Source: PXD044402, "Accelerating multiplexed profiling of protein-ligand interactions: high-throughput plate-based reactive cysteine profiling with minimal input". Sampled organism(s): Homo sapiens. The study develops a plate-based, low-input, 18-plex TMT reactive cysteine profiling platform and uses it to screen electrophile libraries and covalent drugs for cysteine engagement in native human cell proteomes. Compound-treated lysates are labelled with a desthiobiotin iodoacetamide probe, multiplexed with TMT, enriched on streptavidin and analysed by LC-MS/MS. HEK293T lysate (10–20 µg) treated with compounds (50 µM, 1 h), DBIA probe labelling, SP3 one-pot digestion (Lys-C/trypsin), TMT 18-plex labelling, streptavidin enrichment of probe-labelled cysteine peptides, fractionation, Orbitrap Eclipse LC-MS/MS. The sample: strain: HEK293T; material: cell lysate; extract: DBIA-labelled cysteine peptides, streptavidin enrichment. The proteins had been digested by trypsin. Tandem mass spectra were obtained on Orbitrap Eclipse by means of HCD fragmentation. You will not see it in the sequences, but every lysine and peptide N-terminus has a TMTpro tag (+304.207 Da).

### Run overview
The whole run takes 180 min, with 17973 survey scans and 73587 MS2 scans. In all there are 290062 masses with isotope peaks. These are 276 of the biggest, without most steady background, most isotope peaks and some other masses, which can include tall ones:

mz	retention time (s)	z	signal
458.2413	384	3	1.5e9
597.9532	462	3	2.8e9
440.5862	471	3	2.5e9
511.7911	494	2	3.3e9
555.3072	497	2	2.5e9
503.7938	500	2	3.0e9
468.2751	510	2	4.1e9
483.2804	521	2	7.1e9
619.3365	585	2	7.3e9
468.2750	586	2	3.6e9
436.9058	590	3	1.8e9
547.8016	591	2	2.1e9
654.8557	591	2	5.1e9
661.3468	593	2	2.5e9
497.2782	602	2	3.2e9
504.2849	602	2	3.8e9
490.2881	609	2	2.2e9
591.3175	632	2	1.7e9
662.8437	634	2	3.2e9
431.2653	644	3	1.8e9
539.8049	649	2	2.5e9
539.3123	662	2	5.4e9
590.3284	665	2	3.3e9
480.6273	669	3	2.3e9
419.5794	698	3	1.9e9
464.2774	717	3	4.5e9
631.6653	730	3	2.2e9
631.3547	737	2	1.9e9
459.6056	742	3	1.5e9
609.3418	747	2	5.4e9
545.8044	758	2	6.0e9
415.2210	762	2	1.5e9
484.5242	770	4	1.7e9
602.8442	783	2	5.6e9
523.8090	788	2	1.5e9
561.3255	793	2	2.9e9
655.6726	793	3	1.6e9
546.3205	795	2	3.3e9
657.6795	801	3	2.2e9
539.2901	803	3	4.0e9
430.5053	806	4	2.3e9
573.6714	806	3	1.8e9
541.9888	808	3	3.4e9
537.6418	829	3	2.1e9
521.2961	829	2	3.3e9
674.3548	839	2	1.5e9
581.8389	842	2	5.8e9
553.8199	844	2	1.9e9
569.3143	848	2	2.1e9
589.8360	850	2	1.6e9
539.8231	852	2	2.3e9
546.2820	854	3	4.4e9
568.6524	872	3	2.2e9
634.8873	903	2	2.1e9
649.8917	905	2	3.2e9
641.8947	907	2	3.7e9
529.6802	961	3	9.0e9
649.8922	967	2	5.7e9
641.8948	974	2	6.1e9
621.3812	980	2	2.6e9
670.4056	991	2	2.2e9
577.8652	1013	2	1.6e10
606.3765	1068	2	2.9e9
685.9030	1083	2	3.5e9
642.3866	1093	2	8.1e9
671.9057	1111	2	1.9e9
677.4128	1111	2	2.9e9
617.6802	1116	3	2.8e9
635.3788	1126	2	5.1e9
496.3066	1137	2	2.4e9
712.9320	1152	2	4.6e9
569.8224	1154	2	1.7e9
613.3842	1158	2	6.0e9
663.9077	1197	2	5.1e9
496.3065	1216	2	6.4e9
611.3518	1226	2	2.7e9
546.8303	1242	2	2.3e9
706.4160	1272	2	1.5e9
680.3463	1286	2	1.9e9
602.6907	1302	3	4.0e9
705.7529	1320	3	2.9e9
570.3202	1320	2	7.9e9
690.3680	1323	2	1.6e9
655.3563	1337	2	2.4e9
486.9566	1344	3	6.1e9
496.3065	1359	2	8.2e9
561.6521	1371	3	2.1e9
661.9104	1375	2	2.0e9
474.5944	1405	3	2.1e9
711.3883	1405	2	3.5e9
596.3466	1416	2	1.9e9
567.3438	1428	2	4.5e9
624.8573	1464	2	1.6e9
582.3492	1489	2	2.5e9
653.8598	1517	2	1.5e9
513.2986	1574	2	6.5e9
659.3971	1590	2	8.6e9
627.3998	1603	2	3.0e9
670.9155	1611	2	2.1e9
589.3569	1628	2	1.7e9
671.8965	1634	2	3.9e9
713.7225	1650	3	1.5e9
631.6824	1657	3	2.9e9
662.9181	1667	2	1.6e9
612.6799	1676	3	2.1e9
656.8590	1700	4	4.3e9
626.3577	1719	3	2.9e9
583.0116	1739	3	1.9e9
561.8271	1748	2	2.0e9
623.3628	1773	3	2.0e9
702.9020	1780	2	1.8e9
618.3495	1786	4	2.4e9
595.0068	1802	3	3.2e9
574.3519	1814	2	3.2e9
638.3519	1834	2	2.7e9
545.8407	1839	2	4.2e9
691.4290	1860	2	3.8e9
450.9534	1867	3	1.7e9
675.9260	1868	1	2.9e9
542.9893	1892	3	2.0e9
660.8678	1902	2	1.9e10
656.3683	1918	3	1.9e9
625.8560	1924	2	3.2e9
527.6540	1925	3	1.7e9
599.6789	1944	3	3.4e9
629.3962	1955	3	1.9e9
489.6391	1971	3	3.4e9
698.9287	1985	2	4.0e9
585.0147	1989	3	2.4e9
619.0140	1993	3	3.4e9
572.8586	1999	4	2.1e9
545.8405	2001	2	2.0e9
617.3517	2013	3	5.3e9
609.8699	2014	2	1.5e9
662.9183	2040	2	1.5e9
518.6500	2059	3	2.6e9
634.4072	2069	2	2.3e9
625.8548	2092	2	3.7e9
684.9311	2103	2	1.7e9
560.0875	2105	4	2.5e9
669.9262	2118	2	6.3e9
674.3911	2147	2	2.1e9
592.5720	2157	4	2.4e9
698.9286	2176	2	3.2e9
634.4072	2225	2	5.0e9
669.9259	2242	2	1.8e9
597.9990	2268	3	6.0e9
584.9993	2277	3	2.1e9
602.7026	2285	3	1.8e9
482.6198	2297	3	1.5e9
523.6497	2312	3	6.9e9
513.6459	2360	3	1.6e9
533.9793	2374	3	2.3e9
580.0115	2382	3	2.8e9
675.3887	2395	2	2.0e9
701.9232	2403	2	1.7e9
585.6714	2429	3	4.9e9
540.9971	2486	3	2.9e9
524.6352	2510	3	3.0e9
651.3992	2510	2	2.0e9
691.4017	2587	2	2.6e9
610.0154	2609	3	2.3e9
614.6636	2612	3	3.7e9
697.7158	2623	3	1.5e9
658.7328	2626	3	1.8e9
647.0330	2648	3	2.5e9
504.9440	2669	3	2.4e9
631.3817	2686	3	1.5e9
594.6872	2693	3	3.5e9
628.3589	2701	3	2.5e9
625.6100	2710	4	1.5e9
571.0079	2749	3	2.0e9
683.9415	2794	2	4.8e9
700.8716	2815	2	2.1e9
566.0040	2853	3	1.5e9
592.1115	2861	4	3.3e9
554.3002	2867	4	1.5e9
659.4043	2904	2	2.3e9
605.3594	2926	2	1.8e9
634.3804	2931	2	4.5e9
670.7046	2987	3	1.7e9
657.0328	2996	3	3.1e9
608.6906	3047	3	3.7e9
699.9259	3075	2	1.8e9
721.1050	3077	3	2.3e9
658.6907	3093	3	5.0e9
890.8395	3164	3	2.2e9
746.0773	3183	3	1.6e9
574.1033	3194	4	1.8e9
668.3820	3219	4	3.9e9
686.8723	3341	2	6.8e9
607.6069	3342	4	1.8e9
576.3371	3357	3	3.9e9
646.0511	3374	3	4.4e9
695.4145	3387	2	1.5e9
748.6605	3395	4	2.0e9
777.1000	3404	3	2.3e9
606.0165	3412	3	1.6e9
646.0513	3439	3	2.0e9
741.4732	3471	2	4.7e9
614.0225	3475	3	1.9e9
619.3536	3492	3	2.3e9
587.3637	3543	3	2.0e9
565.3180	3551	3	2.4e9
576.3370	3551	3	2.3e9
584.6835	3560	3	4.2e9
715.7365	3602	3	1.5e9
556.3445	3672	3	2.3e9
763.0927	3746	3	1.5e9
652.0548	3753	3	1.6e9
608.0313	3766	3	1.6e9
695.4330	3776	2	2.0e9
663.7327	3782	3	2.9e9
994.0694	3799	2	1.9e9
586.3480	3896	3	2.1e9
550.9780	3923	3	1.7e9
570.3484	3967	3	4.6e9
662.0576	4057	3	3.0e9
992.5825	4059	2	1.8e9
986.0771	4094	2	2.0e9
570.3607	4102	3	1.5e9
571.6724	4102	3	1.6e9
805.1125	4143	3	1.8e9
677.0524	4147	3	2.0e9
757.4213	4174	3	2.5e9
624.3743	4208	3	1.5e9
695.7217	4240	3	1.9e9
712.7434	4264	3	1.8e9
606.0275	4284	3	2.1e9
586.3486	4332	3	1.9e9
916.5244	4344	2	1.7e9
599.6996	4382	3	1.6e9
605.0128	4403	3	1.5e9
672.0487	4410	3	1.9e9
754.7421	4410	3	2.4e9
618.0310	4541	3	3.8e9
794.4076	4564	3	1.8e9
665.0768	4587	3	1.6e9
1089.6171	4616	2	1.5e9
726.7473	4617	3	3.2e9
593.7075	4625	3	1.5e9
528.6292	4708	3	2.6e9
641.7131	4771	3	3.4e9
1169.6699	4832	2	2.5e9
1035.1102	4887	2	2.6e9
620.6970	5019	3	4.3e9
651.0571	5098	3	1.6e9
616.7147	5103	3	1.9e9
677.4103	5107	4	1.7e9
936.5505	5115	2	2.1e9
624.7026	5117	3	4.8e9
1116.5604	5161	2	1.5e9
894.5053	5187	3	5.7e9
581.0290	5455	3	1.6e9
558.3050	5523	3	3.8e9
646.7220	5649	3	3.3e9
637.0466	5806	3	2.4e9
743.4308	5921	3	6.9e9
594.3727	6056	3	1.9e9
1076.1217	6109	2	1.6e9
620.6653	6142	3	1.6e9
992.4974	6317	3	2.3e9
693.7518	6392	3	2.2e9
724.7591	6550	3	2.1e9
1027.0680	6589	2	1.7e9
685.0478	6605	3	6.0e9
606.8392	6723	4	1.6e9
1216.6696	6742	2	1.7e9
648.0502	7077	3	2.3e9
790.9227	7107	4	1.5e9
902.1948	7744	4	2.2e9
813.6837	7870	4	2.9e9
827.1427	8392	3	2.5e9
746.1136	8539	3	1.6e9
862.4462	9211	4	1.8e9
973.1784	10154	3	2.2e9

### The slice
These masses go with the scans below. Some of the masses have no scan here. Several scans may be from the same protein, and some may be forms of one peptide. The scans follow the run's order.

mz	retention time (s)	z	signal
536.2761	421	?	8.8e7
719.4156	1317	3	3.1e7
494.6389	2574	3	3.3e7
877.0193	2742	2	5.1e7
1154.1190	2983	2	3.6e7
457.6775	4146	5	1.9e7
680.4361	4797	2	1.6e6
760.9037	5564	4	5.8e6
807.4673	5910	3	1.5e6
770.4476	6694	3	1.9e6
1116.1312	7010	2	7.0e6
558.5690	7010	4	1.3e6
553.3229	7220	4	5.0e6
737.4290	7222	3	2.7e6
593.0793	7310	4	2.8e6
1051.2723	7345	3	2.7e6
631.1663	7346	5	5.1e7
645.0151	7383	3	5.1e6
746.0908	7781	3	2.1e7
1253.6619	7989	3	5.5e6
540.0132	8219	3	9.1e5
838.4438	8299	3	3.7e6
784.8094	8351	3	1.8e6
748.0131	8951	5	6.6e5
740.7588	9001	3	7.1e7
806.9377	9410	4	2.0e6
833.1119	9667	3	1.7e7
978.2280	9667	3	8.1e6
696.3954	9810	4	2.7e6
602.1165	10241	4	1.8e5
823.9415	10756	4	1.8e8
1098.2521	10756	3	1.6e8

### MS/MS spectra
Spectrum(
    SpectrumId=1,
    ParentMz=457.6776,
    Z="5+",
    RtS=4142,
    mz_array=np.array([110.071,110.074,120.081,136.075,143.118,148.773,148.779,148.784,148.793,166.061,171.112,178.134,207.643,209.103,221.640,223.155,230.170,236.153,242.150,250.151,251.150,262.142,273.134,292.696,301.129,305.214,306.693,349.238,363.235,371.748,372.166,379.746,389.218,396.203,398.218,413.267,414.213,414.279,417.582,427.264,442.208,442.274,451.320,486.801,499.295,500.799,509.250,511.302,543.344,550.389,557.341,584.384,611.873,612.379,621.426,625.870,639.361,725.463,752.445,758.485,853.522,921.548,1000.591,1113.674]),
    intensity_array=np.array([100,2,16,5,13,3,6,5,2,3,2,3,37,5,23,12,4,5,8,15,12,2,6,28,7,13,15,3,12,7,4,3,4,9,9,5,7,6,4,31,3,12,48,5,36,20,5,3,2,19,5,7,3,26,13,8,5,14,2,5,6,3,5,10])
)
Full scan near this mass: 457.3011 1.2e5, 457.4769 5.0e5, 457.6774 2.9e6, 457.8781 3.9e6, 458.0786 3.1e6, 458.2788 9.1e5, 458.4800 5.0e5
Explained peaks: 451.320 [y1 +K], 550.389 [y2 +V], 621.426 [y3 +A], 758.485 [y4 +H], 379.746 [y4++], 921.548 [y5 +Y], 442.274 [b1 +H], 221.640 [b1++], 499.295 [b2 +G], 250.151 [b2++], 612.379 [b3 +I], 306.693 [b3++], 725.463 [b4 +L], 363.235 [b4++], 853.522 [b5 +Q], 427.264 [b5++], 1000.591 [b6 +F], 500.799 [b6++], 1113.674 [b7 +L], 557.341 [b7++], 625.870 [b8++ +H], 417.582 [b8+++], 414.279 [a1], 584.384 [a3], 143.118 [GI-CO internal], 171.112 [GI internal], 209.103 [HA internal], 223.155 [LH-CO internal], 242.150 [LQ internal], 251.150 [LH internal], 273.134 [YH-CO internal], 301.129 [YH internal], 372.166 [YHA internal], 389.218 [LQF internal], 398.218 [FLH internal], 414.213 [HIY internal], 511.302 [FLHI internal], 110.071 [imm. H], 120.081 [imm. F], 136.075 [imm. Y], 305.214 [intact tag]
First choice: HGILQFLHIYHAVK
Confidence: firm
Source protein: Glutamate--cysteine ligase catalytic subunit (GCLC, P48506)

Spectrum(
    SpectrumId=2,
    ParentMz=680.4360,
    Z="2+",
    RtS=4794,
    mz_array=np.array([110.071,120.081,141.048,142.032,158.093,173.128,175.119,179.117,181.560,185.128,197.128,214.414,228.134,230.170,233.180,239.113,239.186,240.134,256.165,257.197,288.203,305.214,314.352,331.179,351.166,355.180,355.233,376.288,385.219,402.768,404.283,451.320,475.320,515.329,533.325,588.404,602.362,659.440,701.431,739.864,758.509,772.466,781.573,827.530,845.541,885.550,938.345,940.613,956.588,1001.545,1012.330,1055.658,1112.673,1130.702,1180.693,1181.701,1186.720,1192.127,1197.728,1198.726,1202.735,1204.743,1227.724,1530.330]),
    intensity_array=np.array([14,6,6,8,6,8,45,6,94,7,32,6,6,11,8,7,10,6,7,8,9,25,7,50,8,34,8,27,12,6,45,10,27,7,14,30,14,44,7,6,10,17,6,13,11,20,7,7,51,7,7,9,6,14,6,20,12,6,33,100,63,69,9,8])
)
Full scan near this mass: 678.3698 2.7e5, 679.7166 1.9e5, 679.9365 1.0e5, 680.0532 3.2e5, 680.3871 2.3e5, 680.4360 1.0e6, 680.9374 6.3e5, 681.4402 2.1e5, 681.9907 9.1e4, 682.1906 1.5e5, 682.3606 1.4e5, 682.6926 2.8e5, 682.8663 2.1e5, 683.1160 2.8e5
Explained peaks: 175.119 [y1 +R], 288.203 [y2 +L], 515.329 [y4 +LN], 602.362 [y5 +S], 701.431 [y6 +V], 772.466 [y7 +A], 885.550 [y8 +L], 956.588 [y9 +A], 404.283 [b1 +V], 475.320 [b2 +A], 588.404 [b3 +L], 659.440 [b4 +A], 758.509 [b5 +V], 845.541 [b6 +S], 158.093 [y1-NH3], 385.219 [y3-NH3], 827.530 [b6-H2O], 940.613 [b7-H2O], 376.288 [a1], 256.165 [ALA internal], 355.233 [ALAV internal], 305.214 [intact tag]
First choice: VALAVSLNLR
Confidence: firm
Source protein: Mevalonate kinase (MVK, Q03426)

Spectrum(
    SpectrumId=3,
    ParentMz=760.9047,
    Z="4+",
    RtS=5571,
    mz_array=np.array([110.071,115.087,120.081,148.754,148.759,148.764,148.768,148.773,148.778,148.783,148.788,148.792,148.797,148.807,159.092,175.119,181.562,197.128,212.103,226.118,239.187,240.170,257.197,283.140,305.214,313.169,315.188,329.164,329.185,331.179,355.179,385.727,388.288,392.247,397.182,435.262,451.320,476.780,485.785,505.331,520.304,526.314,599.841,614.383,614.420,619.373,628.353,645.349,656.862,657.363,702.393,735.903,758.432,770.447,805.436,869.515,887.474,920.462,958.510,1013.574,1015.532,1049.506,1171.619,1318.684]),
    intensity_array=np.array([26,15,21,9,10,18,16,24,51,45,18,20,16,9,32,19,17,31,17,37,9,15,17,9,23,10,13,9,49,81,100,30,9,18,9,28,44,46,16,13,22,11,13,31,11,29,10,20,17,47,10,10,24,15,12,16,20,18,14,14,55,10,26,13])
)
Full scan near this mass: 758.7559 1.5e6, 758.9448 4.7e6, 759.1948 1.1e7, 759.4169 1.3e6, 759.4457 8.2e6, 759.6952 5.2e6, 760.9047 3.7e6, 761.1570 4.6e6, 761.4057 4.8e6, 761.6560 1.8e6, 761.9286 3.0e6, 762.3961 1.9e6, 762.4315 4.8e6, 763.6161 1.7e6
Explained peaks: 520.304 [b2 +NT], 657.363 [b3 +H], 329.185 [b3++], 770.447 [b4 +I], 385.727 [b4++], 869.515 [b5 +V], 435.262 [b5++], 628.353 [b8++ +ISW], 526.314 [b7-H2O++], 110.071 [imm. H], 120.081 [imm. F], 159.092 [imm. W], 305.214 [intact tag]
First choice: NTHIVISWM[Oxidation]IAQTVTAVAGLTSYPF
Confidence: tentative
Source protein: ADP/ATP translocase 2 (SLC25A5, P05141), if the peptide is right

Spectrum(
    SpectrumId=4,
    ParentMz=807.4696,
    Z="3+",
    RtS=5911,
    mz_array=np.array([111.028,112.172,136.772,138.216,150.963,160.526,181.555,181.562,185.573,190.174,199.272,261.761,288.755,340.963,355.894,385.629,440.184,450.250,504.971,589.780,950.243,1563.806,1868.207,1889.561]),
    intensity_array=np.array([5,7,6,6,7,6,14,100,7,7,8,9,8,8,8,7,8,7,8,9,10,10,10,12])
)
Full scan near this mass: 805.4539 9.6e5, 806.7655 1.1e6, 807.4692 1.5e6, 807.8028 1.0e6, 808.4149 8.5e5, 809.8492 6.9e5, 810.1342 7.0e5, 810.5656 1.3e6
Explained peaks: nothing assigned
First choice: unassigned

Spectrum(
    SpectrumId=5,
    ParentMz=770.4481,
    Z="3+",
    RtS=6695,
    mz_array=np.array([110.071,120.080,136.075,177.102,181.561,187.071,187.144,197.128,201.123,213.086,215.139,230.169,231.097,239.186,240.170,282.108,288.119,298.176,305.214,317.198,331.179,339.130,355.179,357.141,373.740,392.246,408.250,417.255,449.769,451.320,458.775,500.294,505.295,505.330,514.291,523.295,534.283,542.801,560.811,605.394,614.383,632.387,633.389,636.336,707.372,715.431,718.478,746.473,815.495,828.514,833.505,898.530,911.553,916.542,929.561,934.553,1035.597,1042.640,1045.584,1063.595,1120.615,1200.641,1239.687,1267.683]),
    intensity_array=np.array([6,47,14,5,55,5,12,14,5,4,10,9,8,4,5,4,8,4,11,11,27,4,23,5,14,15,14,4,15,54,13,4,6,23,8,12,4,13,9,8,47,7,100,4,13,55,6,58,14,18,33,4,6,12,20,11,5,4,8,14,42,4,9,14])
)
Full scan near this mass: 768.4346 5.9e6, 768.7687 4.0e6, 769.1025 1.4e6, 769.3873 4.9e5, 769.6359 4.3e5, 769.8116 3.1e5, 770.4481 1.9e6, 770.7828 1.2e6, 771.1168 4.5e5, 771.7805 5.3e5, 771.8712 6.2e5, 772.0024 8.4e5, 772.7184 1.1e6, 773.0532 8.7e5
Explained peaks: 451.320 [y1 +K], 614.383 [y2 +Y], 715.431 [y3 +T], 828.514 [y4 +L], 929.561 [y5 +T], 1042.640 [y6 +I], 392.246 [b1 +S], 505.330 [b2 +L], 633.389 [b3 +Q], 746.473 [b4 +L], 833.505 [b5 +S], 934.553 [b6 +T], 1063.595 [b7 +E], 1120.615 [b8 +G], 1267.683 [b9 +F], 911.553 [y5-H2O], 815.495 [b5-H2O], 916.542 [b6-H2O], 1045.584 [b7-H2O], 605.394 [a3], 718.478 [a4], 1035.597 [a7], 1239.687 [a9], 187.071 [EG internal], 187.144 [IT-CO internal], 197.128 [IT-H2O internal], 201.123 [LS internal], 213.086 [TE-H2O internal], 215.139 [IT internal], 231.097 [TE internal], 288.119 [TEG internal], 120.080 [imm. F], 136.075 [imm. Y], 305.214 [intact tag]
First choice: SLQLSTEGFITLTYK
Confidence: firm
Source protein: Cation-independent mannose-6-phosphate receptor (IGF2R, P11717)

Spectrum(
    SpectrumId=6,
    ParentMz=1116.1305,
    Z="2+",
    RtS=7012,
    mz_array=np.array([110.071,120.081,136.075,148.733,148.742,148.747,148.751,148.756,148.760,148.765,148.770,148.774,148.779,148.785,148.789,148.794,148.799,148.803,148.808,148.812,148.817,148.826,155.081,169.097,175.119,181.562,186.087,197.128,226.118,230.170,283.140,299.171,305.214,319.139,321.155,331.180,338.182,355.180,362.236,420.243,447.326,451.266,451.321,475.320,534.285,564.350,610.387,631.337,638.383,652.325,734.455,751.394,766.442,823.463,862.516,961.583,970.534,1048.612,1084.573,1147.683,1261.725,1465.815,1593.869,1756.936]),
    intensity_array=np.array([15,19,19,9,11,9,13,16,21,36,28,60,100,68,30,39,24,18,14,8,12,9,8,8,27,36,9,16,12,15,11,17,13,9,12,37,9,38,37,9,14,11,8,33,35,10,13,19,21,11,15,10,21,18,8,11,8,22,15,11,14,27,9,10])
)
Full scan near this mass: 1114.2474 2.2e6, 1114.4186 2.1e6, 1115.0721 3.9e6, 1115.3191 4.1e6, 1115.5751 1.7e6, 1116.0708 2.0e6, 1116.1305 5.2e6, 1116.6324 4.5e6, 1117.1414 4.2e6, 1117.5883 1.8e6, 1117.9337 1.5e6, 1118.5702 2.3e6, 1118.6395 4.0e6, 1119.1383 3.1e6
Explained peaks: 175.119 [y1 +R], 338.182 [y2 +Y], 451.266 [y3 +I], 564.350 [y4 +I], 734.455 [y6 +GI], 862.516 [y7 +Q], 961.583 [y8 +V], 1048.612 [y9 +S], 1147.683 [y10 +V], 1261.725 [y11 +N], 1465.815 [y13 +GF], 1593.869 [y14 +Q], 1756.936 [y15 +Y], 362.236 [b1 +G], 475.320 [b2 +L], 638.383 [b3 +Y], 766.442 [b4 +Q], 823.463 [b5 +G], 970.534 [b6 +F], 1084.573 [b7 +N], 321.155 [y2-NH3], 447.326 [a2], 610.387 [a3], 299.171 [QGI internal], 319.139 [GFN internal], 120.081 [imm. F], 136.075 [imm. Y], 305.214 [intact tag]
First choice: GLYQGFNVSVQGIIIYR
Confidence: firm
Source protein: ADP/ATP translocase 2 (SLC25A5, P05141) (or a close relative)

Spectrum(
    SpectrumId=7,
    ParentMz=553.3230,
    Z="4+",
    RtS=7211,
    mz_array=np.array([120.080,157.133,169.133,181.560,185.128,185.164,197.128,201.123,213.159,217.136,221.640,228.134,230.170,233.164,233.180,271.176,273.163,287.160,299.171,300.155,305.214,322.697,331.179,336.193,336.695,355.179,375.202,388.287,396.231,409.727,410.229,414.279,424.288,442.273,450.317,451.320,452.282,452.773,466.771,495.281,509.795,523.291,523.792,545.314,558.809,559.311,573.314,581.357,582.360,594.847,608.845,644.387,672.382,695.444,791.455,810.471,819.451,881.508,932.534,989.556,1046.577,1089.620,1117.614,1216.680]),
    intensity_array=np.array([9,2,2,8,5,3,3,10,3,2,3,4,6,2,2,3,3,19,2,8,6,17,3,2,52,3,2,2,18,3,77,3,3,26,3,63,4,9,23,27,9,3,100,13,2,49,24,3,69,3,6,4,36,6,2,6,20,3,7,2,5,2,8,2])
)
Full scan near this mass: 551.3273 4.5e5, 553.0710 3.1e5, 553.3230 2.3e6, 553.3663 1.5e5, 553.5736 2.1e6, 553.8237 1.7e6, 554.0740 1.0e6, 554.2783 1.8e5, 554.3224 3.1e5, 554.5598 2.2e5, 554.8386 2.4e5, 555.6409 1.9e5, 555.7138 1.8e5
Explained peaks: 451.320 [y1 +K], 582.360 [y2 +M], 695.444 [y3 +I], 810.471 [y4 +D], 881.508 [y5 +A], 442.273 [b1 +H], 221.640 [b1++], 573.314 [b2 +M], 287.160 [b2++], 672.382 [b3 +V], 336.695 [b3++], 819.451 [b4 +F], 410.229 [b4++], 932.534 [b5 +L], 466.771 [b5++], 989.556 [b6 +G], 495.281 [b6++], 1046.577 [b7 +G], 523.792 [b7++], 1117.614 [b8 +A], 559.311 [b8++], 1216.680 [b9 +V], 608.845 [b9++], 414.279 [a1], 545.314 [a2], 644.387 [a3], 791.455 [a4], 1089.620 [a8], 157.133 [LA-CO internal], 185.128 [LA internal], 185.164 [VL-CO internal], 213.159 [VL internal], 228.134 [LGG internal], 299.171 [LGGA internal], 300.155 [LAD internal], 375.202 [FLGG internal], 120.080 [imm. F], 305.214 [intact tag]
First choice: HMVFLGGAVLADIMK
Confidence: firm
Source protein: Actin-related protein 2 (ACTR2, P61160)

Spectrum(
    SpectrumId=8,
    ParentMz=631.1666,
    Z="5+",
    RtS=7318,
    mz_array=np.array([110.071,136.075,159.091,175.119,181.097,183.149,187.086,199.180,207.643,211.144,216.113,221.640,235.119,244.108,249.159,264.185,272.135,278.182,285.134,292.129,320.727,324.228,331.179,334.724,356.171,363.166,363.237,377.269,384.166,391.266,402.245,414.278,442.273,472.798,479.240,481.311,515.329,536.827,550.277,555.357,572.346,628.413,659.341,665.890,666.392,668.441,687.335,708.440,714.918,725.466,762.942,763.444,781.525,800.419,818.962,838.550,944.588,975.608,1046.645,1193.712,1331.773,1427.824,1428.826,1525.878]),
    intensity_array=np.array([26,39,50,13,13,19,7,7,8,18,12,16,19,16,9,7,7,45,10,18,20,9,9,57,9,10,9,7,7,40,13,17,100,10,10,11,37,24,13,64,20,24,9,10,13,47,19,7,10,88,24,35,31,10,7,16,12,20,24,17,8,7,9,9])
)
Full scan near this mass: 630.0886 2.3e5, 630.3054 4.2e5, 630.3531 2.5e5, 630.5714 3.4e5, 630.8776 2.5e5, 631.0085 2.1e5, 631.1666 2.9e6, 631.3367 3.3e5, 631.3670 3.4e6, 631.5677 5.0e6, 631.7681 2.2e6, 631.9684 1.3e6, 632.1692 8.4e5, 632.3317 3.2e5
Explained peaks: 175.119 [y1 +R], 402.245 [y3 +LN], 515.329 [y4 +L], 628.413 [y5 +L], 725.466 [y6 +P], 363.237 [y6++], 838.550 [y7 +L], 975.608 [y8 +H], 1046.645 [y9 +A], 1193.712 [y10 +F], 665.890 [y11++ +H], 1427.824 [y12 +P], 762.942 [y13++ +P], 442.273 [b1 +H], 221.640 [b1++], 555.357 [b2 +L], 278.182 [b2++], 668.441 [b3 +L], 334.724 [b3++], 781.525 [b4 +L], 391.266 [b4++], 944.588 [b5 +Y], 472.798 [b5++], 536.827 [b6++ +Q], 572.346 [b7++ +A], 272.135 [y2-NH3], 708.440 [y6-NH3], 414.278 [a1], 183.149 [LP-CO internal], 211.144 [LP internal], 216.113 [GW-CO internal], 235.119 [PH internal], 244.108 [GW internal], 285.134 [HF internal], 292.129 [YQ internal], 324.228 [LPL internal], 356.171 [HFA internal], 363.166 [YQA internal], 479.240 [PPHF internal], 550.277 [PPHFA internal], 687.335 [PPHFAH internal], 110.071 [imm. H], 136.075 [imm. Y], 159.091 [imm. W], 666.392 [y11++ isotope], 763.444 [y13++ isotope], 1428.826 [y12 isotope]
First choice: HLLLYQALGWQPPHFAHLPLLLNR
Confidence: firm
Source protein: Nondiscriminating glutamyl-tRNA synthetase EARS2, mitochondrial (EARS2, Q5JPH6)

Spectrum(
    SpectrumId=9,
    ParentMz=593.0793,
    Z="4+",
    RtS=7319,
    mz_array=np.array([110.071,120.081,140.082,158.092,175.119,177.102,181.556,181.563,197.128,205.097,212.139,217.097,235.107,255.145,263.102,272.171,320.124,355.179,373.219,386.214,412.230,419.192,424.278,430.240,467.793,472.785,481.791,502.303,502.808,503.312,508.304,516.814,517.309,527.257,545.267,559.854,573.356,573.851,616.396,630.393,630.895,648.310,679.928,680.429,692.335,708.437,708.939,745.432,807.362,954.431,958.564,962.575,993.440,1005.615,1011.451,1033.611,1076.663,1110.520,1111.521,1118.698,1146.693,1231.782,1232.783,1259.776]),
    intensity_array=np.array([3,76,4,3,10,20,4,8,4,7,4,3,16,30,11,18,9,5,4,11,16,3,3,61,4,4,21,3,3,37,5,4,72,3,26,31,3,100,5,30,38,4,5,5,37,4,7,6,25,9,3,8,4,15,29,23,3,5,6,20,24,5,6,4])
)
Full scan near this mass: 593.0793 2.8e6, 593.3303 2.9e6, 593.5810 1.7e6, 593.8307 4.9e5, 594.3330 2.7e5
Explained peaks: 175.119 [y1 +R], 272.171 [y2 +P], 373.219 [y3 +T], 430.240 [y4 +G], 545.267 [y5 +D], 692.335 [y6 +F], 807.362 [y7 +D], 954.431 [y8 +F], 1011.451 [y9 +G], 1110.520 [y10 +V], 962.575 [b6], 481.791 [b6++], 1033.611 [b7 +A], 517.309 [b7++], 1146.693 [b8 +L], 573.851 [b8++], 1259.776 [b9 +I], 630.393 [b9++], 679.928 [b10++ +V], 708.437 [b11++ +G], 158.092 [y1-NH3], 255.145 [y2-NH3], 412.230 [y4-H2O], 527.257 [y5-H2O], 993.440 [y9-H2O], 745.432 [b4-NH3], 472.785 [b6-H2O++], 508.304 [b7-H2O++], 1005.615 [a7], 1118.698 [a8], 1231.782 [a9], 177.102 [FG-CO internal], 205.097 [FG internal], 235.107 [FD-CO internal], 263.102 [FD internal], 320.124 [GFD internal], 419.192 [VGFD internal], 120.081 [imm. F], 630.895 [b9++ isotope], 680.429 [b10++ isotope], 1111.521 [y10 isotope], 1232.783 [a9 isotope]
First choice: RPFGISALIVGFDFDGTPR
Confidence: firm
Source protein: Proteasome subunit alpha type-7 (PSMA7, O14818)

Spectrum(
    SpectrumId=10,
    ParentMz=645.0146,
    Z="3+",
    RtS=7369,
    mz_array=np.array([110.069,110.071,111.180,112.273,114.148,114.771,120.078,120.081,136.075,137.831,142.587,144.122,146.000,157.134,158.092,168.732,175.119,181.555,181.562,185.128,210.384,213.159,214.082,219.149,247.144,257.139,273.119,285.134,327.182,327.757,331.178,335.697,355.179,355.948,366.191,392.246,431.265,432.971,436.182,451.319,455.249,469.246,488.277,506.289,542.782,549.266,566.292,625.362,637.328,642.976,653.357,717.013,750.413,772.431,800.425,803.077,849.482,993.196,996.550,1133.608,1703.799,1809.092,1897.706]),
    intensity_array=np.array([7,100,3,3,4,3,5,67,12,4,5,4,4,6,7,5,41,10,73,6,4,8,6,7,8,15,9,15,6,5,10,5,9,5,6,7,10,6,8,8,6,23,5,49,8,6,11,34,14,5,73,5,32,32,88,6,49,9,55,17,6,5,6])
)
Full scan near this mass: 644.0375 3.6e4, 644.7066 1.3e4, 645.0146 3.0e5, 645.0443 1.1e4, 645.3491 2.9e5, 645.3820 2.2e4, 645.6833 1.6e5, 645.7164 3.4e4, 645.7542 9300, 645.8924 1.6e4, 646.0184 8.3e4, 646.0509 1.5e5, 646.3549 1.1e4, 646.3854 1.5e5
Explained peaks: 175.119 [y1 +R], 566.292 [y4 +LYD], 637.328 [y5 +A], 750.413 [y6 +L], 849.482 [y7 +V], 996.550 [y8 +F], 1133.608 [y9 +H], 392.246 [b1 +S], 506.289 [b2 +N], 653.357 [b3 +F], 800.425 [b4 +F], 469.246 [b5++ +H], 542.782 [b6++ +F], 158.092 [y1-NH3], 273.119 [y2-NH3], 436.182 [y3-NH3], 549.266 [y4-NH3], 488.277 [b2-H2O], 625.362 [a3], 772.431 [a4], 157.134 [LA-CO internal], 185.128 [LA internal], 213.159 [VL internal], 219.149 [FV-CO internal], 247.144 [FV internal], 257.139 [FH-CO internal], 285.134 [FH internal], 431.265 [FVLA internal], 110.071 [imm. H], 120.081 [imm. F], 136.075 [imm. Y]
First choice: SNFFHFVLALYDR
Confidence: firm
Source protein: Transcription factor COE2 (EBF2, Q9HAK2) (or a close relative)

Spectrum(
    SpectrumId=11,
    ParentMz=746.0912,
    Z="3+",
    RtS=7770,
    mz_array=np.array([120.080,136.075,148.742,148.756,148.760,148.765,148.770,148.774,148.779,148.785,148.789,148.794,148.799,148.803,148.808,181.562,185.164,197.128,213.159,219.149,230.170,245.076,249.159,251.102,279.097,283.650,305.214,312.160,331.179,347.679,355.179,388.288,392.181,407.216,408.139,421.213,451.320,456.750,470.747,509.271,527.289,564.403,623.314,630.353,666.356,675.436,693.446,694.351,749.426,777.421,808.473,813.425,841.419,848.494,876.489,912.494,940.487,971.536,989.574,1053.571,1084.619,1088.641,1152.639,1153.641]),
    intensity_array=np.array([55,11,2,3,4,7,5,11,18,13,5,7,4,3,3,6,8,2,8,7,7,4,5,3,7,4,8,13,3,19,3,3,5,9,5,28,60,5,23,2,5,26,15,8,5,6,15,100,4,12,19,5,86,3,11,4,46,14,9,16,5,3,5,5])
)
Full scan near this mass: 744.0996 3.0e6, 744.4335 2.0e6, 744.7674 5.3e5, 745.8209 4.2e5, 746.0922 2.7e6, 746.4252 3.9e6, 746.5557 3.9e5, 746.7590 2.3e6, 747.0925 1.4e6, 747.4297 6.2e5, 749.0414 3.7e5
Explained peaks: 451.320 [y1 +K], 564.403 [y2 +I], 693.446 [y3 +E], 808.473 [y4 +D], 971.536 [y5 +Y], 1084.619 [y6 +L], 509.271 [b2 +GM[Oxidation]], 623.314 [b4 +GG], 694.351 [b5 +A], 841.419 [b6 +F], 940.487 [b7 +V], 1053.571 [b8 +L], 1152.639 [b9 +V], 675.436 [y3-H2O], 630.353 [b5-CH4SO], 777.421 [b6-CH4SO], 876.489 [b7-CH4SO], 989.574 [b8-CH4SO], 1088.641 [b9-CH4SO], 666.356 [a5], 813.425 [a6], 912.494 [a7], 185.164 [VL-CO internal], 213.159 [VL internal], 245.076 [DE internal], 251.102 [YD-CO internal], 279.097 [YD internal], 392.181 [LYD internal], 408.139 [YDE internal], 120.080 [imm. F], 136.075 [imm. Y], 305.214 [intact tag], 1153.641 [b9 isotope]
First choice: GM[Oxidation]GGAFVLVLYDEIK
Confidence: fair
Alternative assignments: GM[Oxidation]GGAFVLVLYDELK [speculative]
Source protein: ADP/ATP translocase 2 (SLC25A5, P05141) (or a close relative)

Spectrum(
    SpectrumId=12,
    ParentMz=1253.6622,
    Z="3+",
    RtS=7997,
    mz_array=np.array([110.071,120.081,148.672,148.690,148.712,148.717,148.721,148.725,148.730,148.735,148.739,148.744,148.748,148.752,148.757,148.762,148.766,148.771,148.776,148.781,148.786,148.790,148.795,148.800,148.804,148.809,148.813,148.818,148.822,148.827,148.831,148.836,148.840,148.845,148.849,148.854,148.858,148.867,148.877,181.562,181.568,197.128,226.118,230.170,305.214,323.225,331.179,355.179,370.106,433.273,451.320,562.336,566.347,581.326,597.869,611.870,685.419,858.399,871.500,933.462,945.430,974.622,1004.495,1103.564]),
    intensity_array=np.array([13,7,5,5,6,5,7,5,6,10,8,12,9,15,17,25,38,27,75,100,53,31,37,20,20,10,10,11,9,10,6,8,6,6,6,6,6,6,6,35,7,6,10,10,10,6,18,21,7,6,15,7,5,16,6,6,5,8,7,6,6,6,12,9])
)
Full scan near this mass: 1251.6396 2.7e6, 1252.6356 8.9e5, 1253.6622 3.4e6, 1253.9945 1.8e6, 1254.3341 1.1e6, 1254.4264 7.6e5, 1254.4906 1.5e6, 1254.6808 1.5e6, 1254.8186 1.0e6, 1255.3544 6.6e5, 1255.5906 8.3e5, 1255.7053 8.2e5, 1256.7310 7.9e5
Explained peaks: 451.320 [y1 +K], 685.419 [y3 +AY], 871.500 [y4 +W], 433.273 [b1 +Q], 933.462 [b5], 1004.495 [b6 +A], 1103.564 [b7 +V], 110.071 [imm. H], 120.081 [imm. F], 305.214 [intact tag]
First choice: QENQEAVGGFFSQIGELYVVHHLWAYK picked at isotope +1
Confidence: good
Source protein: Protein NipSnap homolog 1 (NIPSNAP1, Q9BPW8)

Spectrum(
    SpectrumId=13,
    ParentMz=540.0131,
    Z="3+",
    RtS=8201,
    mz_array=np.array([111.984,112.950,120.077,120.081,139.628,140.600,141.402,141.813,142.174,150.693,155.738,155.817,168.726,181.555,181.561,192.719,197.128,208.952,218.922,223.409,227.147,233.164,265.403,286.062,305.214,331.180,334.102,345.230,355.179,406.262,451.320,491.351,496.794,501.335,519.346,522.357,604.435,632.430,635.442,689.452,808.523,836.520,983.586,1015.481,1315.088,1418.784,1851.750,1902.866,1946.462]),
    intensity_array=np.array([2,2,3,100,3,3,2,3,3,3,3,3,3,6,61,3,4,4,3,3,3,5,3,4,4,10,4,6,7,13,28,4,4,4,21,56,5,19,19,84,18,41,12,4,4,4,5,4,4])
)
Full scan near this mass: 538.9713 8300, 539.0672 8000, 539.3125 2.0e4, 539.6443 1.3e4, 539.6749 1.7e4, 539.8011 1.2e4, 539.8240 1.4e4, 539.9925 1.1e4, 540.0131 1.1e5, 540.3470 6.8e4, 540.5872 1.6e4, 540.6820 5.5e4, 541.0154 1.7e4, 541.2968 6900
Explained peaks: 451.320 [y1 +K], 522.357 [y2 +A], 635.442 [y3 +L], 406.262 [b1 +T], 519.346 [b2 +L], 632.430 [b3 +L], 689.452 [b4 +G], 836.520 [b5 +F], 983.586 [b6 +F], 501.335 [b2-H2O], 491.351 [a2], 604.435 [a3], 808.523 [a5], 120.081 [imm. F], 305.214 [intact tag]
First choice: TLLGFFLAK
Confidence: firm
Source protein: DNA polymerase alpha catalytic subunit (POLA1, P09884)

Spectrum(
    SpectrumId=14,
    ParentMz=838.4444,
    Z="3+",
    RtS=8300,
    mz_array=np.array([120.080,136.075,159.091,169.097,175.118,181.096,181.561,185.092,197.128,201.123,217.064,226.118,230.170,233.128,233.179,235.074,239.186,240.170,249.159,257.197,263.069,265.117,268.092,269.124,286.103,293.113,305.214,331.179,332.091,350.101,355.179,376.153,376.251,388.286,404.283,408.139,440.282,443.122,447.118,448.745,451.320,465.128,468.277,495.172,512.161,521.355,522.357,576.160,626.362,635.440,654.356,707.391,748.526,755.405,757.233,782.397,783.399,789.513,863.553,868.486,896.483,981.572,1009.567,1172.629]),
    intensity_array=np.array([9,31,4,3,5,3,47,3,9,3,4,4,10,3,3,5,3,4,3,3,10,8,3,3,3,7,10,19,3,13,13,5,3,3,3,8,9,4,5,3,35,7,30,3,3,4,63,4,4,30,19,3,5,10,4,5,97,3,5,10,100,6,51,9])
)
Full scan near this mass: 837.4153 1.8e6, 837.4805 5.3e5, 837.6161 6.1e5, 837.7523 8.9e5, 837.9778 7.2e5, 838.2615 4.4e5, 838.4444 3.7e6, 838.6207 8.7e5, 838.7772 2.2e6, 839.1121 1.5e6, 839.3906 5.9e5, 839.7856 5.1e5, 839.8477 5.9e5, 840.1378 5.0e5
Explained peaks: 451.320 [y1 +K], 522.357 [y2 +A], 635.440 [y3 +I], 748.526 [y4 +L], 863.553 [y5 +D], 468.277 [b1 +Y], 654.356 [b2 +W], 783.399 [b3 +E], 896.483 [b4 +L], 1009.567 [b5 +I], 1172.629 [b6 +Y], 440.282 [a1], 626.362 [a2], 755.405 [a3], 868.486 [a4], 981.572 [a5], 217.064 [SM[Oxidation]-H2O internal], 235.074 [SM[Oxidation] internal], 263.069 [M[Oxidation]D internal], 265.117 [YE-CO internal], 293.113 [YE internal], 332.091 [DSM[Oxidation]-H2O internal], 350.101 [DSM[Oxidation] internal], 376.153 [M[Oxidation]DL internal], 408.139 [YED internal], 465.128 [DSM[Oxidation]D internal], 495.172 [YEDS internal], 136.075 [imm. Y], 159.091 [imm. W], 305.214 [intact tag]
First choice: YWELIYEDSM[Oxidation]DLIAK
Confidence: firm
Source protein: Citrate synthase, mitochondrial (CS, O75390)

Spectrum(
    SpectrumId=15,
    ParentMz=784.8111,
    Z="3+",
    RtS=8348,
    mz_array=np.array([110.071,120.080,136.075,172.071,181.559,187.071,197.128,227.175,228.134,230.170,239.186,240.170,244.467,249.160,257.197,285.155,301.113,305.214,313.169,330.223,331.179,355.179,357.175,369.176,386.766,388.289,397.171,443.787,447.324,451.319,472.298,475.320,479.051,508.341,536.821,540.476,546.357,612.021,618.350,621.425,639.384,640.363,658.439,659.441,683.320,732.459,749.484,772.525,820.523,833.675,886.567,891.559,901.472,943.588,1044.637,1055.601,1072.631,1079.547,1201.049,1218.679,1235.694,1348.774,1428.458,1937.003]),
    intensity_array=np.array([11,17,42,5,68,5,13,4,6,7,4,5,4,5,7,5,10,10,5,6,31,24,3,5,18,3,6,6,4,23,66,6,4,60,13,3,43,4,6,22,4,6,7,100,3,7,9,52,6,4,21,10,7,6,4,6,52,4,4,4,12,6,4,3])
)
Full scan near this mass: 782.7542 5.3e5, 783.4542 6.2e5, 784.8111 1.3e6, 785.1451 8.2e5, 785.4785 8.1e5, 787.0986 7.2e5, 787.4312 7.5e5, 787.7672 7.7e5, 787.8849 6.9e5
Explained peaks: 451.319 [y1 +K], 508.341 [y2 +G], 621.425 [y3 +L], 749.484 [y4 +Q], 820.523 [y5 +A], 891.559 [y6 +A], 475.320 [b2 +GL], 546.357 [b3 +A], 659.441 [b4 +L], 772.525 [b5 +L], 886.567 [b6 +N], 943.588 [b7 +G], 1072.631 [b8 +E], 1235.694 [b9 +Y], 1348.774 [b10 +L], 732.459 [y4-NH3], 1055.601 [b8-NH3], 447.324 [a2], 1044.637 [a8], 172.071 [NG internal], 187.071 [GE internal], 227.175 [LL internal], 228.134 [LN internal], 285.155 [LNG internal], 301.113 [NGE internal], 136.075 [imm. Y], 305.214 [intact tag]
First choice: GLALLNGEYLLAAQLGK
Confidence: firm
Source protein: WD repeat-containing protein 18 (WDR18, Q9BV38)

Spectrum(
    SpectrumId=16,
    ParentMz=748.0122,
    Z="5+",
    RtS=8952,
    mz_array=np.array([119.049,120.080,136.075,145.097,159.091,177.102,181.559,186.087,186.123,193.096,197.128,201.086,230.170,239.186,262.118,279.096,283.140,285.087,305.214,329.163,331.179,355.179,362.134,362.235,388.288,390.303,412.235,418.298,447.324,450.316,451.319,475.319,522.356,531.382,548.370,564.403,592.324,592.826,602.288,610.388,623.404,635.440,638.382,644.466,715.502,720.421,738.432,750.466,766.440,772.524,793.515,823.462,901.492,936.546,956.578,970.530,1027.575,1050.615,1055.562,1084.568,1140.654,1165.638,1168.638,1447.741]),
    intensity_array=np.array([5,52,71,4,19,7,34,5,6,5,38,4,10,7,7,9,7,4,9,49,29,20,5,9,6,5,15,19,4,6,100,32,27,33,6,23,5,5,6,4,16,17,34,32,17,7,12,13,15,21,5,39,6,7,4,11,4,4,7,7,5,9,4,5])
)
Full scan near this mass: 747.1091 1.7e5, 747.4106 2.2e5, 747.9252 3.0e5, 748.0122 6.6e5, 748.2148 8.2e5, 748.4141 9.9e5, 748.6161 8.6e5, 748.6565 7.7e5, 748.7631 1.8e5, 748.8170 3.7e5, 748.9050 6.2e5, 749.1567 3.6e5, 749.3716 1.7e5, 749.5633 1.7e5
Relative to scan 6, the neutral mass is about 1504.78 Da heavier. Recurring here: scan 6's b1, b2, b3, b4, b5, b6 and b7.
Explained peaks: 451.319 [y1 +K], 522.356 [y2 +A], 623.404 [y3 +T], 738.432 [y4 +D], 901.492 [y5 +Y], 362.235 [b1 +G], 475.319 [b2 +L], 638.382 [b3 +Y], 766.440 [b4 +Q], 823.462 [b5 +G], 970.530 [b6 +F], 1084.568 [b7 +N], 720.421 [y4-H2O], 1165.638 [b8-H2O], 447.324 [a2], 610.388 [a3], 186.087 [QG internal], 262.118 [FN internal], 279.096 [YD internal], 120.080 [imm. F], 136.075 [imm. Y], 305.214 [intact tag]
First choice: GLYQGFNVSVQGIIIYRAAYFGIYDTAK
Confidence: good
Source protein: ADP/ATP translocase 2 (SLC25A5, P05141)

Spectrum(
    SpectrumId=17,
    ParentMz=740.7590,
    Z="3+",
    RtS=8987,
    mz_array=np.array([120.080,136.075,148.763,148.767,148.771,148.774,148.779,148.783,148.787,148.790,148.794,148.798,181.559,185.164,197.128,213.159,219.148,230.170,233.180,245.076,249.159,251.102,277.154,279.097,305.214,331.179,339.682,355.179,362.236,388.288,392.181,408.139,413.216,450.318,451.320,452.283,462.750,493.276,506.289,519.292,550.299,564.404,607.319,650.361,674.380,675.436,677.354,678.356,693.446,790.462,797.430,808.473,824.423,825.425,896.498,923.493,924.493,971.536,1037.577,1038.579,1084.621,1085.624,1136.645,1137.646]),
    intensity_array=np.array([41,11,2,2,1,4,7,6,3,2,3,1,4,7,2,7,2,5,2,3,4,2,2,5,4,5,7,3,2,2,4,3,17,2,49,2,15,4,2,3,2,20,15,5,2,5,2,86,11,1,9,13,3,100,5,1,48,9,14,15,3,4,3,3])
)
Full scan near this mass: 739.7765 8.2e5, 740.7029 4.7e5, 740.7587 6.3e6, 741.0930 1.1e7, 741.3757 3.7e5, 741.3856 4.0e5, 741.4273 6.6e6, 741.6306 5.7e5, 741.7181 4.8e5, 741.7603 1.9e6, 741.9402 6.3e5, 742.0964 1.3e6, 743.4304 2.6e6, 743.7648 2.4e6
Explained peaks: 451.320 [y1 +K], 564.404 [y2 +I], 693.446 [y3 +E], 808.473 [y4 +D], 971.536 [y5 +Y], 1084.621 [y6 +L], 362.236 [b1 +G], 493.276 [b2 +M], 550.299 [b3 +G], 607.319 [b4 +G], 678.356 [b5 +A], 825.425 [b6 +F], 924.493 [b7 +V], 1037.577 [b8 +L], 1136.645 [b9 +V], 675.436 [y3-H2O], 790.462 [y4-H2O], 650.361 [a5], 797.430 [a6], 896.498 [a7], 185.164 [VL-CO internal], 213.159 [VL internal], 245.076 [DE internal], 249.159 [LY-CO internal], 251.102 [YD-CO internal], 277.154 [LY internal], 279.097 [YD internal], 392.181 [LYD internal], 408.139 [YDE internal], 120.080 [imm. F], 136.075 [imm. Y], 305.214 [intact tag], 1038.579 [b8 isotope], 1137.646 [b9 isotope]
First choice: GMGGAFVLVLYDEIK
Confidence: fair
Alternative assignments: GMGGAFVLVLYDELK [speculative]
Source protein: ADP/ATP translocase 2 (SLC25A5, P05141) (or a close relative)

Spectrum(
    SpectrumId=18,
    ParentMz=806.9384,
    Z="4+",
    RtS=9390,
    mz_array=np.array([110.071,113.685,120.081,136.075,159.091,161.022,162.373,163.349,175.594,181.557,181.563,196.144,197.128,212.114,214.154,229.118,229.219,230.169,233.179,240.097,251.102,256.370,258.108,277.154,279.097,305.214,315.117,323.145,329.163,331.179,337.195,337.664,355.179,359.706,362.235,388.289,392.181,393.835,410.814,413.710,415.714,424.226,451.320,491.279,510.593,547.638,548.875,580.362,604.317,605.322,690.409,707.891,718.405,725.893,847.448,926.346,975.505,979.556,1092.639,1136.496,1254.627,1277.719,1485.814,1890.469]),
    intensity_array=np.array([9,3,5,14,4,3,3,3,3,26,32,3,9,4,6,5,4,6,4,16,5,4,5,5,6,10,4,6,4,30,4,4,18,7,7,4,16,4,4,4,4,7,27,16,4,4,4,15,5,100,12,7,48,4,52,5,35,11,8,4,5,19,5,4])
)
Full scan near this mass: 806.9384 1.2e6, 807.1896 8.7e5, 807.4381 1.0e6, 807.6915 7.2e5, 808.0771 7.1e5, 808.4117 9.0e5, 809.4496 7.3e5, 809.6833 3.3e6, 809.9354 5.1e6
Explained peaks: nothing assigned
First choice: unidentified

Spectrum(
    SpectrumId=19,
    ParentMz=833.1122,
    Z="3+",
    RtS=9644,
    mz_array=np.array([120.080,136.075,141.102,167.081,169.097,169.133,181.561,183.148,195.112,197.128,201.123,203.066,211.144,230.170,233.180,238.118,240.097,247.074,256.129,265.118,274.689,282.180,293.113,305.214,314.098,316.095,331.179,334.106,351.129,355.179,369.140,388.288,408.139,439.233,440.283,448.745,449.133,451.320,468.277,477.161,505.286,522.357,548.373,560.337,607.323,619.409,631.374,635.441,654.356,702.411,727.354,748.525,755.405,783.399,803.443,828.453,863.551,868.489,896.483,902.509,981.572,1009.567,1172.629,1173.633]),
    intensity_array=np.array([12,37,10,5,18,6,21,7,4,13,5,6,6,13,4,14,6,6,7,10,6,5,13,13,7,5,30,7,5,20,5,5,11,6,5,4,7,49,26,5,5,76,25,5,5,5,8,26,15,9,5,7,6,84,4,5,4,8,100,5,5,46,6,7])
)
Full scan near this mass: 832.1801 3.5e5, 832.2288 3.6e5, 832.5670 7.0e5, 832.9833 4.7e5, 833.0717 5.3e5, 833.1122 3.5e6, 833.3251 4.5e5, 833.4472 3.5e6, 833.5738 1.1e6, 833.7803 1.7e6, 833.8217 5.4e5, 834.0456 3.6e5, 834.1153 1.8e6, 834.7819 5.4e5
Compared with scan 14, this peptide measures about 16.00 Da lighter. The peaks in common include that scan's b4, b5, b6, y1, y2, y3, y4 and y5.
Explained peaks: 451.320 [y1 +K], 522.357 [y2 +A], 635.441 [y3 +I], 748.525 [y4 +L], 863.551 [y5 +D], 468.277 [b1 +Y], 654.356 [b2 +W], 783.399 [b3 +E], 896.483 [b4 +L], 1009.567 [b5 +I], 1172.629 [b6 +Y], 440.283 [a1], 755.405 [a3], 868.489 [a4], 981.572 [a5], 203.066 [DS internal], 247.074 [MD internal], 265.118 [YE-CO internal], 293.113 [YE internal], 316.095 [DSM-H2O internal], 334.106 [DSM internal], 408.139 [YED internal], 449.133 [DSMD internal], 136.075 [imm. Y], 305.214 [intact tag], 1173.633 [b6 isotope]
First choice: YWELIYEDSMDLIAK
Confidence: firm
Source protein: Citrate synthase, mitochondrial (CS, O75390)

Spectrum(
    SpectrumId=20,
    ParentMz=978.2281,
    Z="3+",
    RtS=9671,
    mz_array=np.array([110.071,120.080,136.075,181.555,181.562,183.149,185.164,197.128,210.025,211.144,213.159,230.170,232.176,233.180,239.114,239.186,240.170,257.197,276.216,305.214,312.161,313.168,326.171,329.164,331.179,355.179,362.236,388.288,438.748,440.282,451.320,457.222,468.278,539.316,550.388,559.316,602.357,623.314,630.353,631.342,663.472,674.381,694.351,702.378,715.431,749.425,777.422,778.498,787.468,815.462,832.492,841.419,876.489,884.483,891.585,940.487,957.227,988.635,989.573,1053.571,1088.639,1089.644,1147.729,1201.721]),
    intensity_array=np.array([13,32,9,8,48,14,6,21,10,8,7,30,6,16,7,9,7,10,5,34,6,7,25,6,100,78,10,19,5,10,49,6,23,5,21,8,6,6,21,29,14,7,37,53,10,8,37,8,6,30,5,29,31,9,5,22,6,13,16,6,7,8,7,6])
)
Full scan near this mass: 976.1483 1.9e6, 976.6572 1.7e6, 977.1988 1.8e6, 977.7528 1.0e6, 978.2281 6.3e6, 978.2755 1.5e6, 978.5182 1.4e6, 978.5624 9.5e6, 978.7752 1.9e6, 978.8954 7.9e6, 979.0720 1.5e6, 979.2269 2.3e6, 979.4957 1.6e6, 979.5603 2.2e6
Explained peaks: 715.431 [y3 +KYT], 1147.729 [y4 +K], 362.236 [b1 +G], 623.314 [b4 +M[Oxidation]GG], 694.351 [b5 +A], 841.419 [b6 +F], 940.487 [b7 +V], 1053.571 [b8 +L], 559.316 [b4-CH4SO], 630.353 [b5-CH4SO], 777.422 [b6-CH4SO], 876.489 [b7-CH4SO], 989.573 [b8-CH4SO], 1088.639 [b9-CH4SO], 1201.721 [b10-CH4SO], 120.080 [imm. F], 136.075 [imm. Y], 305.214 [intact tag], 1089.644 [b9-CH4SO isotope]
First choice: GM[Oxidation]GGAFVLVLYDEIKKYT
Confidence: good
Source protein: ADP/ATP translocase 2 (SLC25A5, P05141)

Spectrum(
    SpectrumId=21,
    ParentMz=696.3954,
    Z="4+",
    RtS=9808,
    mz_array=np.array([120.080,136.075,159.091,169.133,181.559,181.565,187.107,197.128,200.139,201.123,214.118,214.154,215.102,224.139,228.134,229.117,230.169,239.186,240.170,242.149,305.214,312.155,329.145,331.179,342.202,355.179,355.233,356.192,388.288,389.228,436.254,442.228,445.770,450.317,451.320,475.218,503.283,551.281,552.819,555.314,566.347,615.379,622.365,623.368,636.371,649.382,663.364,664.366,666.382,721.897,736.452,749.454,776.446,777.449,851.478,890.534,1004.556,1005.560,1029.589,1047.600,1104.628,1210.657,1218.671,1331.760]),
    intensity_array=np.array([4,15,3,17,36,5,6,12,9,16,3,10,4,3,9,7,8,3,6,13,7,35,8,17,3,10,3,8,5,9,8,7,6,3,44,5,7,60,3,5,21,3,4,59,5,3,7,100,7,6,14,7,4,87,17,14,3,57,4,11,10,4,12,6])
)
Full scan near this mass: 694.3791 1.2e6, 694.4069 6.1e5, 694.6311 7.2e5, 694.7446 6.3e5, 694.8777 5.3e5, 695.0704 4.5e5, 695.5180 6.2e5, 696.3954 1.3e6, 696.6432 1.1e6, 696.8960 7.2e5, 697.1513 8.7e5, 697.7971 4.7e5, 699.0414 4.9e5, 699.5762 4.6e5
Explained peaks: 451.320 [y1 +K], 566.347 [y2 +D], 623.368 [y3 +G], 736.452 [y4 +L], 851.478 [y5 +D], 1047.600 [y7 +PV], 1210.657 [y8 +Y], 436.254 [b1 +M], 551.281 [b2 +D], 664.366 [b3 +L], 777.449 [b4 +I], 890.534 [b5 +L], 1005.560 [b6 +D], 1104.628 [b7 +V], 1218.671 [b8 +N], 1331.760 [b9 +I], 1029.589 [y7-H2O], 636.371 [a3], 749.454 [a4], 169.133 [PV-CO internal], 187.107 [DV-CO internal], 197.128 [PV internal], 200.139 [NI-CO internal], 201.123 [DL-CO internal], 214.118 [VN internal], 214.154 [IQ-CO internal], 215.102 [DV internal], 228.134 [NI internal], 229.117 [DL internal], 242.149 [IQ internal], 312.155 [PVD internal], 329.145 [DVN internal], 342.202 [DLI internal], 355.233 [IQI internal], 356.192 [NIQ internal], 442.228 [LDVN internal], 475.218 [YPVD internal], 136.075 [imm. Y], 305.214 [intact tag]
First choice: MDLILDVNIQIYPVDLGDK
Confidence: firm
Source protein: DNA-directed RNA polymerases I, II, and III subunit RPABC3 (POLR2H, P52434)

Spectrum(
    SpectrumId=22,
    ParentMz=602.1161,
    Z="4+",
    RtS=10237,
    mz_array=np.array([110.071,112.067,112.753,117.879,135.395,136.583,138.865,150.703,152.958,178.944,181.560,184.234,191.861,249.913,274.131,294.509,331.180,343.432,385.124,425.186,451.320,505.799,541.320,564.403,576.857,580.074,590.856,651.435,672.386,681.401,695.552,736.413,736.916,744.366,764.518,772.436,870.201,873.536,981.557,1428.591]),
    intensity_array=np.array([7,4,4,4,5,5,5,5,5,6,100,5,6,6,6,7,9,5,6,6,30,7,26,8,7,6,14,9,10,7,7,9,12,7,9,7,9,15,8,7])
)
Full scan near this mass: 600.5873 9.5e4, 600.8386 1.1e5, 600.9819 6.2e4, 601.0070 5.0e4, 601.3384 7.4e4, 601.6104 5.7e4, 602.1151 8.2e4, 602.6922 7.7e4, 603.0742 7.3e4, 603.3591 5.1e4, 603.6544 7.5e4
Explained peaks: 451.320 [y1 +K], 564.403 [y2 +L], 651.435 [y3 +S], 764.518 [y4 +L], 873.536 [b6], 505.799 [b7++ +H], 541.320 [b8++ +A], 590.856 [b9++ +V], 672.386 [b10++ +Y], 736.413 [b11++ +Q], 110.071 [imm. H], 736.916 [b11++ isotope]
First choice: EVVAVAHAVYQAVLSLK
Confidence: firm
Source protein: Serine/threonine-protein kinase SMG1 (SMG1, Q96Q15)

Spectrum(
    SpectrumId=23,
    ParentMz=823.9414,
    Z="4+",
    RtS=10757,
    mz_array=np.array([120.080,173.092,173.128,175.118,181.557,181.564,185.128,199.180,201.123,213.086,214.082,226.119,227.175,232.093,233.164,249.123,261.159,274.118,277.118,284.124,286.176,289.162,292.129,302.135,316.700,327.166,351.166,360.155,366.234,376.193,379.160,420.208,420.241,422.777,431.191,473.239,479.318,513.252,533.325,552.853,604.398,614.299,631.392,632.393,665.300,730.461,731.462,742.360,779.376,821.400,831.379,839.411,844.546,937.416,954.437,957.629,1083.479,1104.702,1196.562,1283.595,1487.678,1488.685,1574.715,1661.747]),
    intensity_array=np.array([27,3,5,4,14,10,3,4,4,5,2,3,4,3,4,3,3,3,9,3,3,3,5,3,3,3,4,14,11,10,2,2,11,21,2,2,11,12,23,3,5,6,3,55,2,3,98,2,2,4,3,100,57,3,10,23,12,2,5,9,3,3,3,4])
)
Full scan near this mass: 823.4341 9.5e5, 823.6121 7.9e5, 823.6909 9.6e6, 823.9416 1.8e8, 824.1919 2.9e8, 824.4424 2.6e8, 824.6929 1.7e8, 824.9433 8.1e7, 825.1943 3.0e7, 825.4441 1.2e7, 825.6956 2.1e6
Explained peaks: 175.118 [y1 +R], 289.162 [y2 +N], 376.193 [y3 +S], 513.252 [y4 +H], 614.299 [y5 +T], 742.360 [y6 +Q], 839.411 [y7 +P], 420.208 [y7++], 954.437 [y8 +D], 1083.479 [y9 +E], 1196.562 [y10 +L], 1283.595 [y11 +S], 1487.678 [y13 +GF], 1574.715 [y14 +S], 1661.747 [y15 +S], 831.379 [y15++], 779.376 [y21+++], 420.241 [b1 +D], 533.325 [b2 +L], 632.393 [b3 +V], 731.462 [b4 +V], 844.546 [b5 +L], 957.629 [b6 +L], 1104.702 [b7 +F], 821.400 [y7-H2O], 937.416 [y8-NH3], 604.398 [a3], 173.092 [TA internal], 173.128 [LS-CO internal], 185.128 [AL internal], 199.180 [LL-CO internal], 201.123 [LS internal], 213.086 [DP internal], 214.082 [SSG-H2O internal], 226.119 [PQ internal], 227.175 [LL internal], 232.093 [SSG internal], 233.164 [LF-CO internal], 249.123 [FE-CO internal], 261.159 [LF internal], 274.118 [SGF-H2O internal], 277.118 [FE internal], 284.124 [ETA-H2O internal], 286.176 [TAL internal], 292.129 [SGF internal], 302.135 [ETA internal], 327.166 [PQT internal], 379.160 [SSGF internal], 665.300 [PQTHSN internal], 120.080 [imm. F], 1488.685 [y13 isotope]
First choice: DLVVLLFETALLSSGFSLEDPQTHSNR
Confidence: firm
Source protein: Heat shock protein HSP 90-beta (HSP90AB1, P08238)

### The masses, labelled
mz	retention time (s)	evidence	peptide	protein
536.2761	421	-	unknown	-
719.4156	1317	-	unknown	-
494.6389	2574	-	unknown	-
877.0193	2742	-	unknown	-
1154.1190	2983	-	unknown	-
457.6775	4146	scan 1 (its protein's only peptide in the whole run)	HGILQFLHIYHAVK	GCLC (rests on one peptide)
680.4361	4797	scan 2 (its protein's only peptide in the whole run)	VALAVSLNLR	MVK (rests on one peptide)
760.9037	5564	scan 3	NTHIVISWM[Oxidation]IAQTVTAVAGLTSYPF (only a guess)	SLC25A5, if the peptide is right
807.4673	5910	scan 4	unknown	-
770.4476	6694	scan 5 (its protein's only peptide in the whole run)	SLQLSTEGFITLTYK	IGF2R (rests on one peptide)
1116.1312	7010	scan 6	GLYQGFNVSVQGIIIYR	SLC25A5 (or a close relative)
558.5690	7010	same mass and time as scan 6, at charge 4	GLYQGFNVSVQGIIIYR	SLC25A5 (or a close relative)
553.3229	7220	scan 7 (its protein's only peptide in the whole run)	HMVFLGGAVLADIMK	ACTR2 (rests on one peptide)
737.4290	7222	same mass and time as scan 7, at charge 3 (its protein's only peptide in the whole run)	HMVFLGGAVLADIMK	ACTR2 (rests on one peptide)
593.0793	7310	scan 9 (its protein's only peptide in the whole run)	RPFGISALIVGFDFDGTPR	PSMA7 (rests on one peptide)
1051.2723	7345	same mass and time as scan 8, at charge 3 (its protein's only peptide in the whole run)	HLLLYQALGWQPPHFAHLPLLLNR	EARS2 (rests on one peptide)
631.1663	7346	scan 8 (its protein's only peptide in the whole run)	HLLLYQALGWQPPHFAHLPLLLNR	EARS2 (rests on one peptide)
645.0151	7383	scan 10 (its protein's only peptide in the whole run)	SNFFHFVLALYDR	EBF2 (or a close relative) (rests on one peptide)
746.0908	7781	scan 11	GM[Oxidation]GGAFVLVLYDEIK (I or L uncertain)	SLC25A5 (or a close relative)
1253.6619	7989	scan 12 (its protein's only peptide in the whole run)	QENQEAVGGFFSQIGELYVVHHLWAYK picked at isotope +1	NIPSNAP1 (rests on one peptide)
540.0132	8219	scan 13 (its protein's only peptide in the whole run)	TLLGFFLAK	POLA1 (rests on one peptide)
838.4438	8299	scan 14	YWELIYEDSM[Oxidation]DLIAK	CS
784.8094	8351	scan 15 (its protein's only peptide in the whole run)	GLALLNGEYLLAAQLGK	WDR18 (rests on one peptide)
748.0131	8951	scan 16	GLYQGFNVSVQGIIIYRAAYFGIYDTAK	SLC25A5
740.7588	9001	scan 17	GMGGAFVLVLYDEIK (I or L uncertain)	SLC25A5 (or a close relative)
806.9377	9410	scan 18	unknown	-
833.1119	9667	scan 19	YWELIYEDSMDLIAK	CS
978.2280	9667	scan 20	GM[Oxidation]GGAFVLVLYDEIKKYT	SLC25A5
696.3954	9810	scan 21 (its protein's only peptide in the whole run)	MDLILDVNIQIYPVDLGDK	POLR2H (rests on one peptide)
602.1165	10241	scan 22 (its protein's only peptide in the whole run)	EVVAVAHAVYQAVLSLK	SMG1 (rests on one peptide)
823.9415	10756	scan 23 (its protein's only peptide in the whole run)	DLVVLLFETALLSSGFSLEDPQTHSNR	HSP90AB1 (rests on one peptide)
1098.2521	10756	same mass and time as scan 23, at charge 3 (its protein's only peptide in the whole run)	DLVVLLFETALLSSGFSLEDPQTHSNR	HSP90AB1 (rests on one peptide)

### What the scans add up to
- Scans 6, 11, 16, 17 and 20: 4 peptides of ADP/ATP translocase 2 (SLC25A5, P05141). These scans cover residues 172-199 and 281-298 of its 298 residues. 2 of the peptides could also come from a close relative. Scan 3 may belong here too.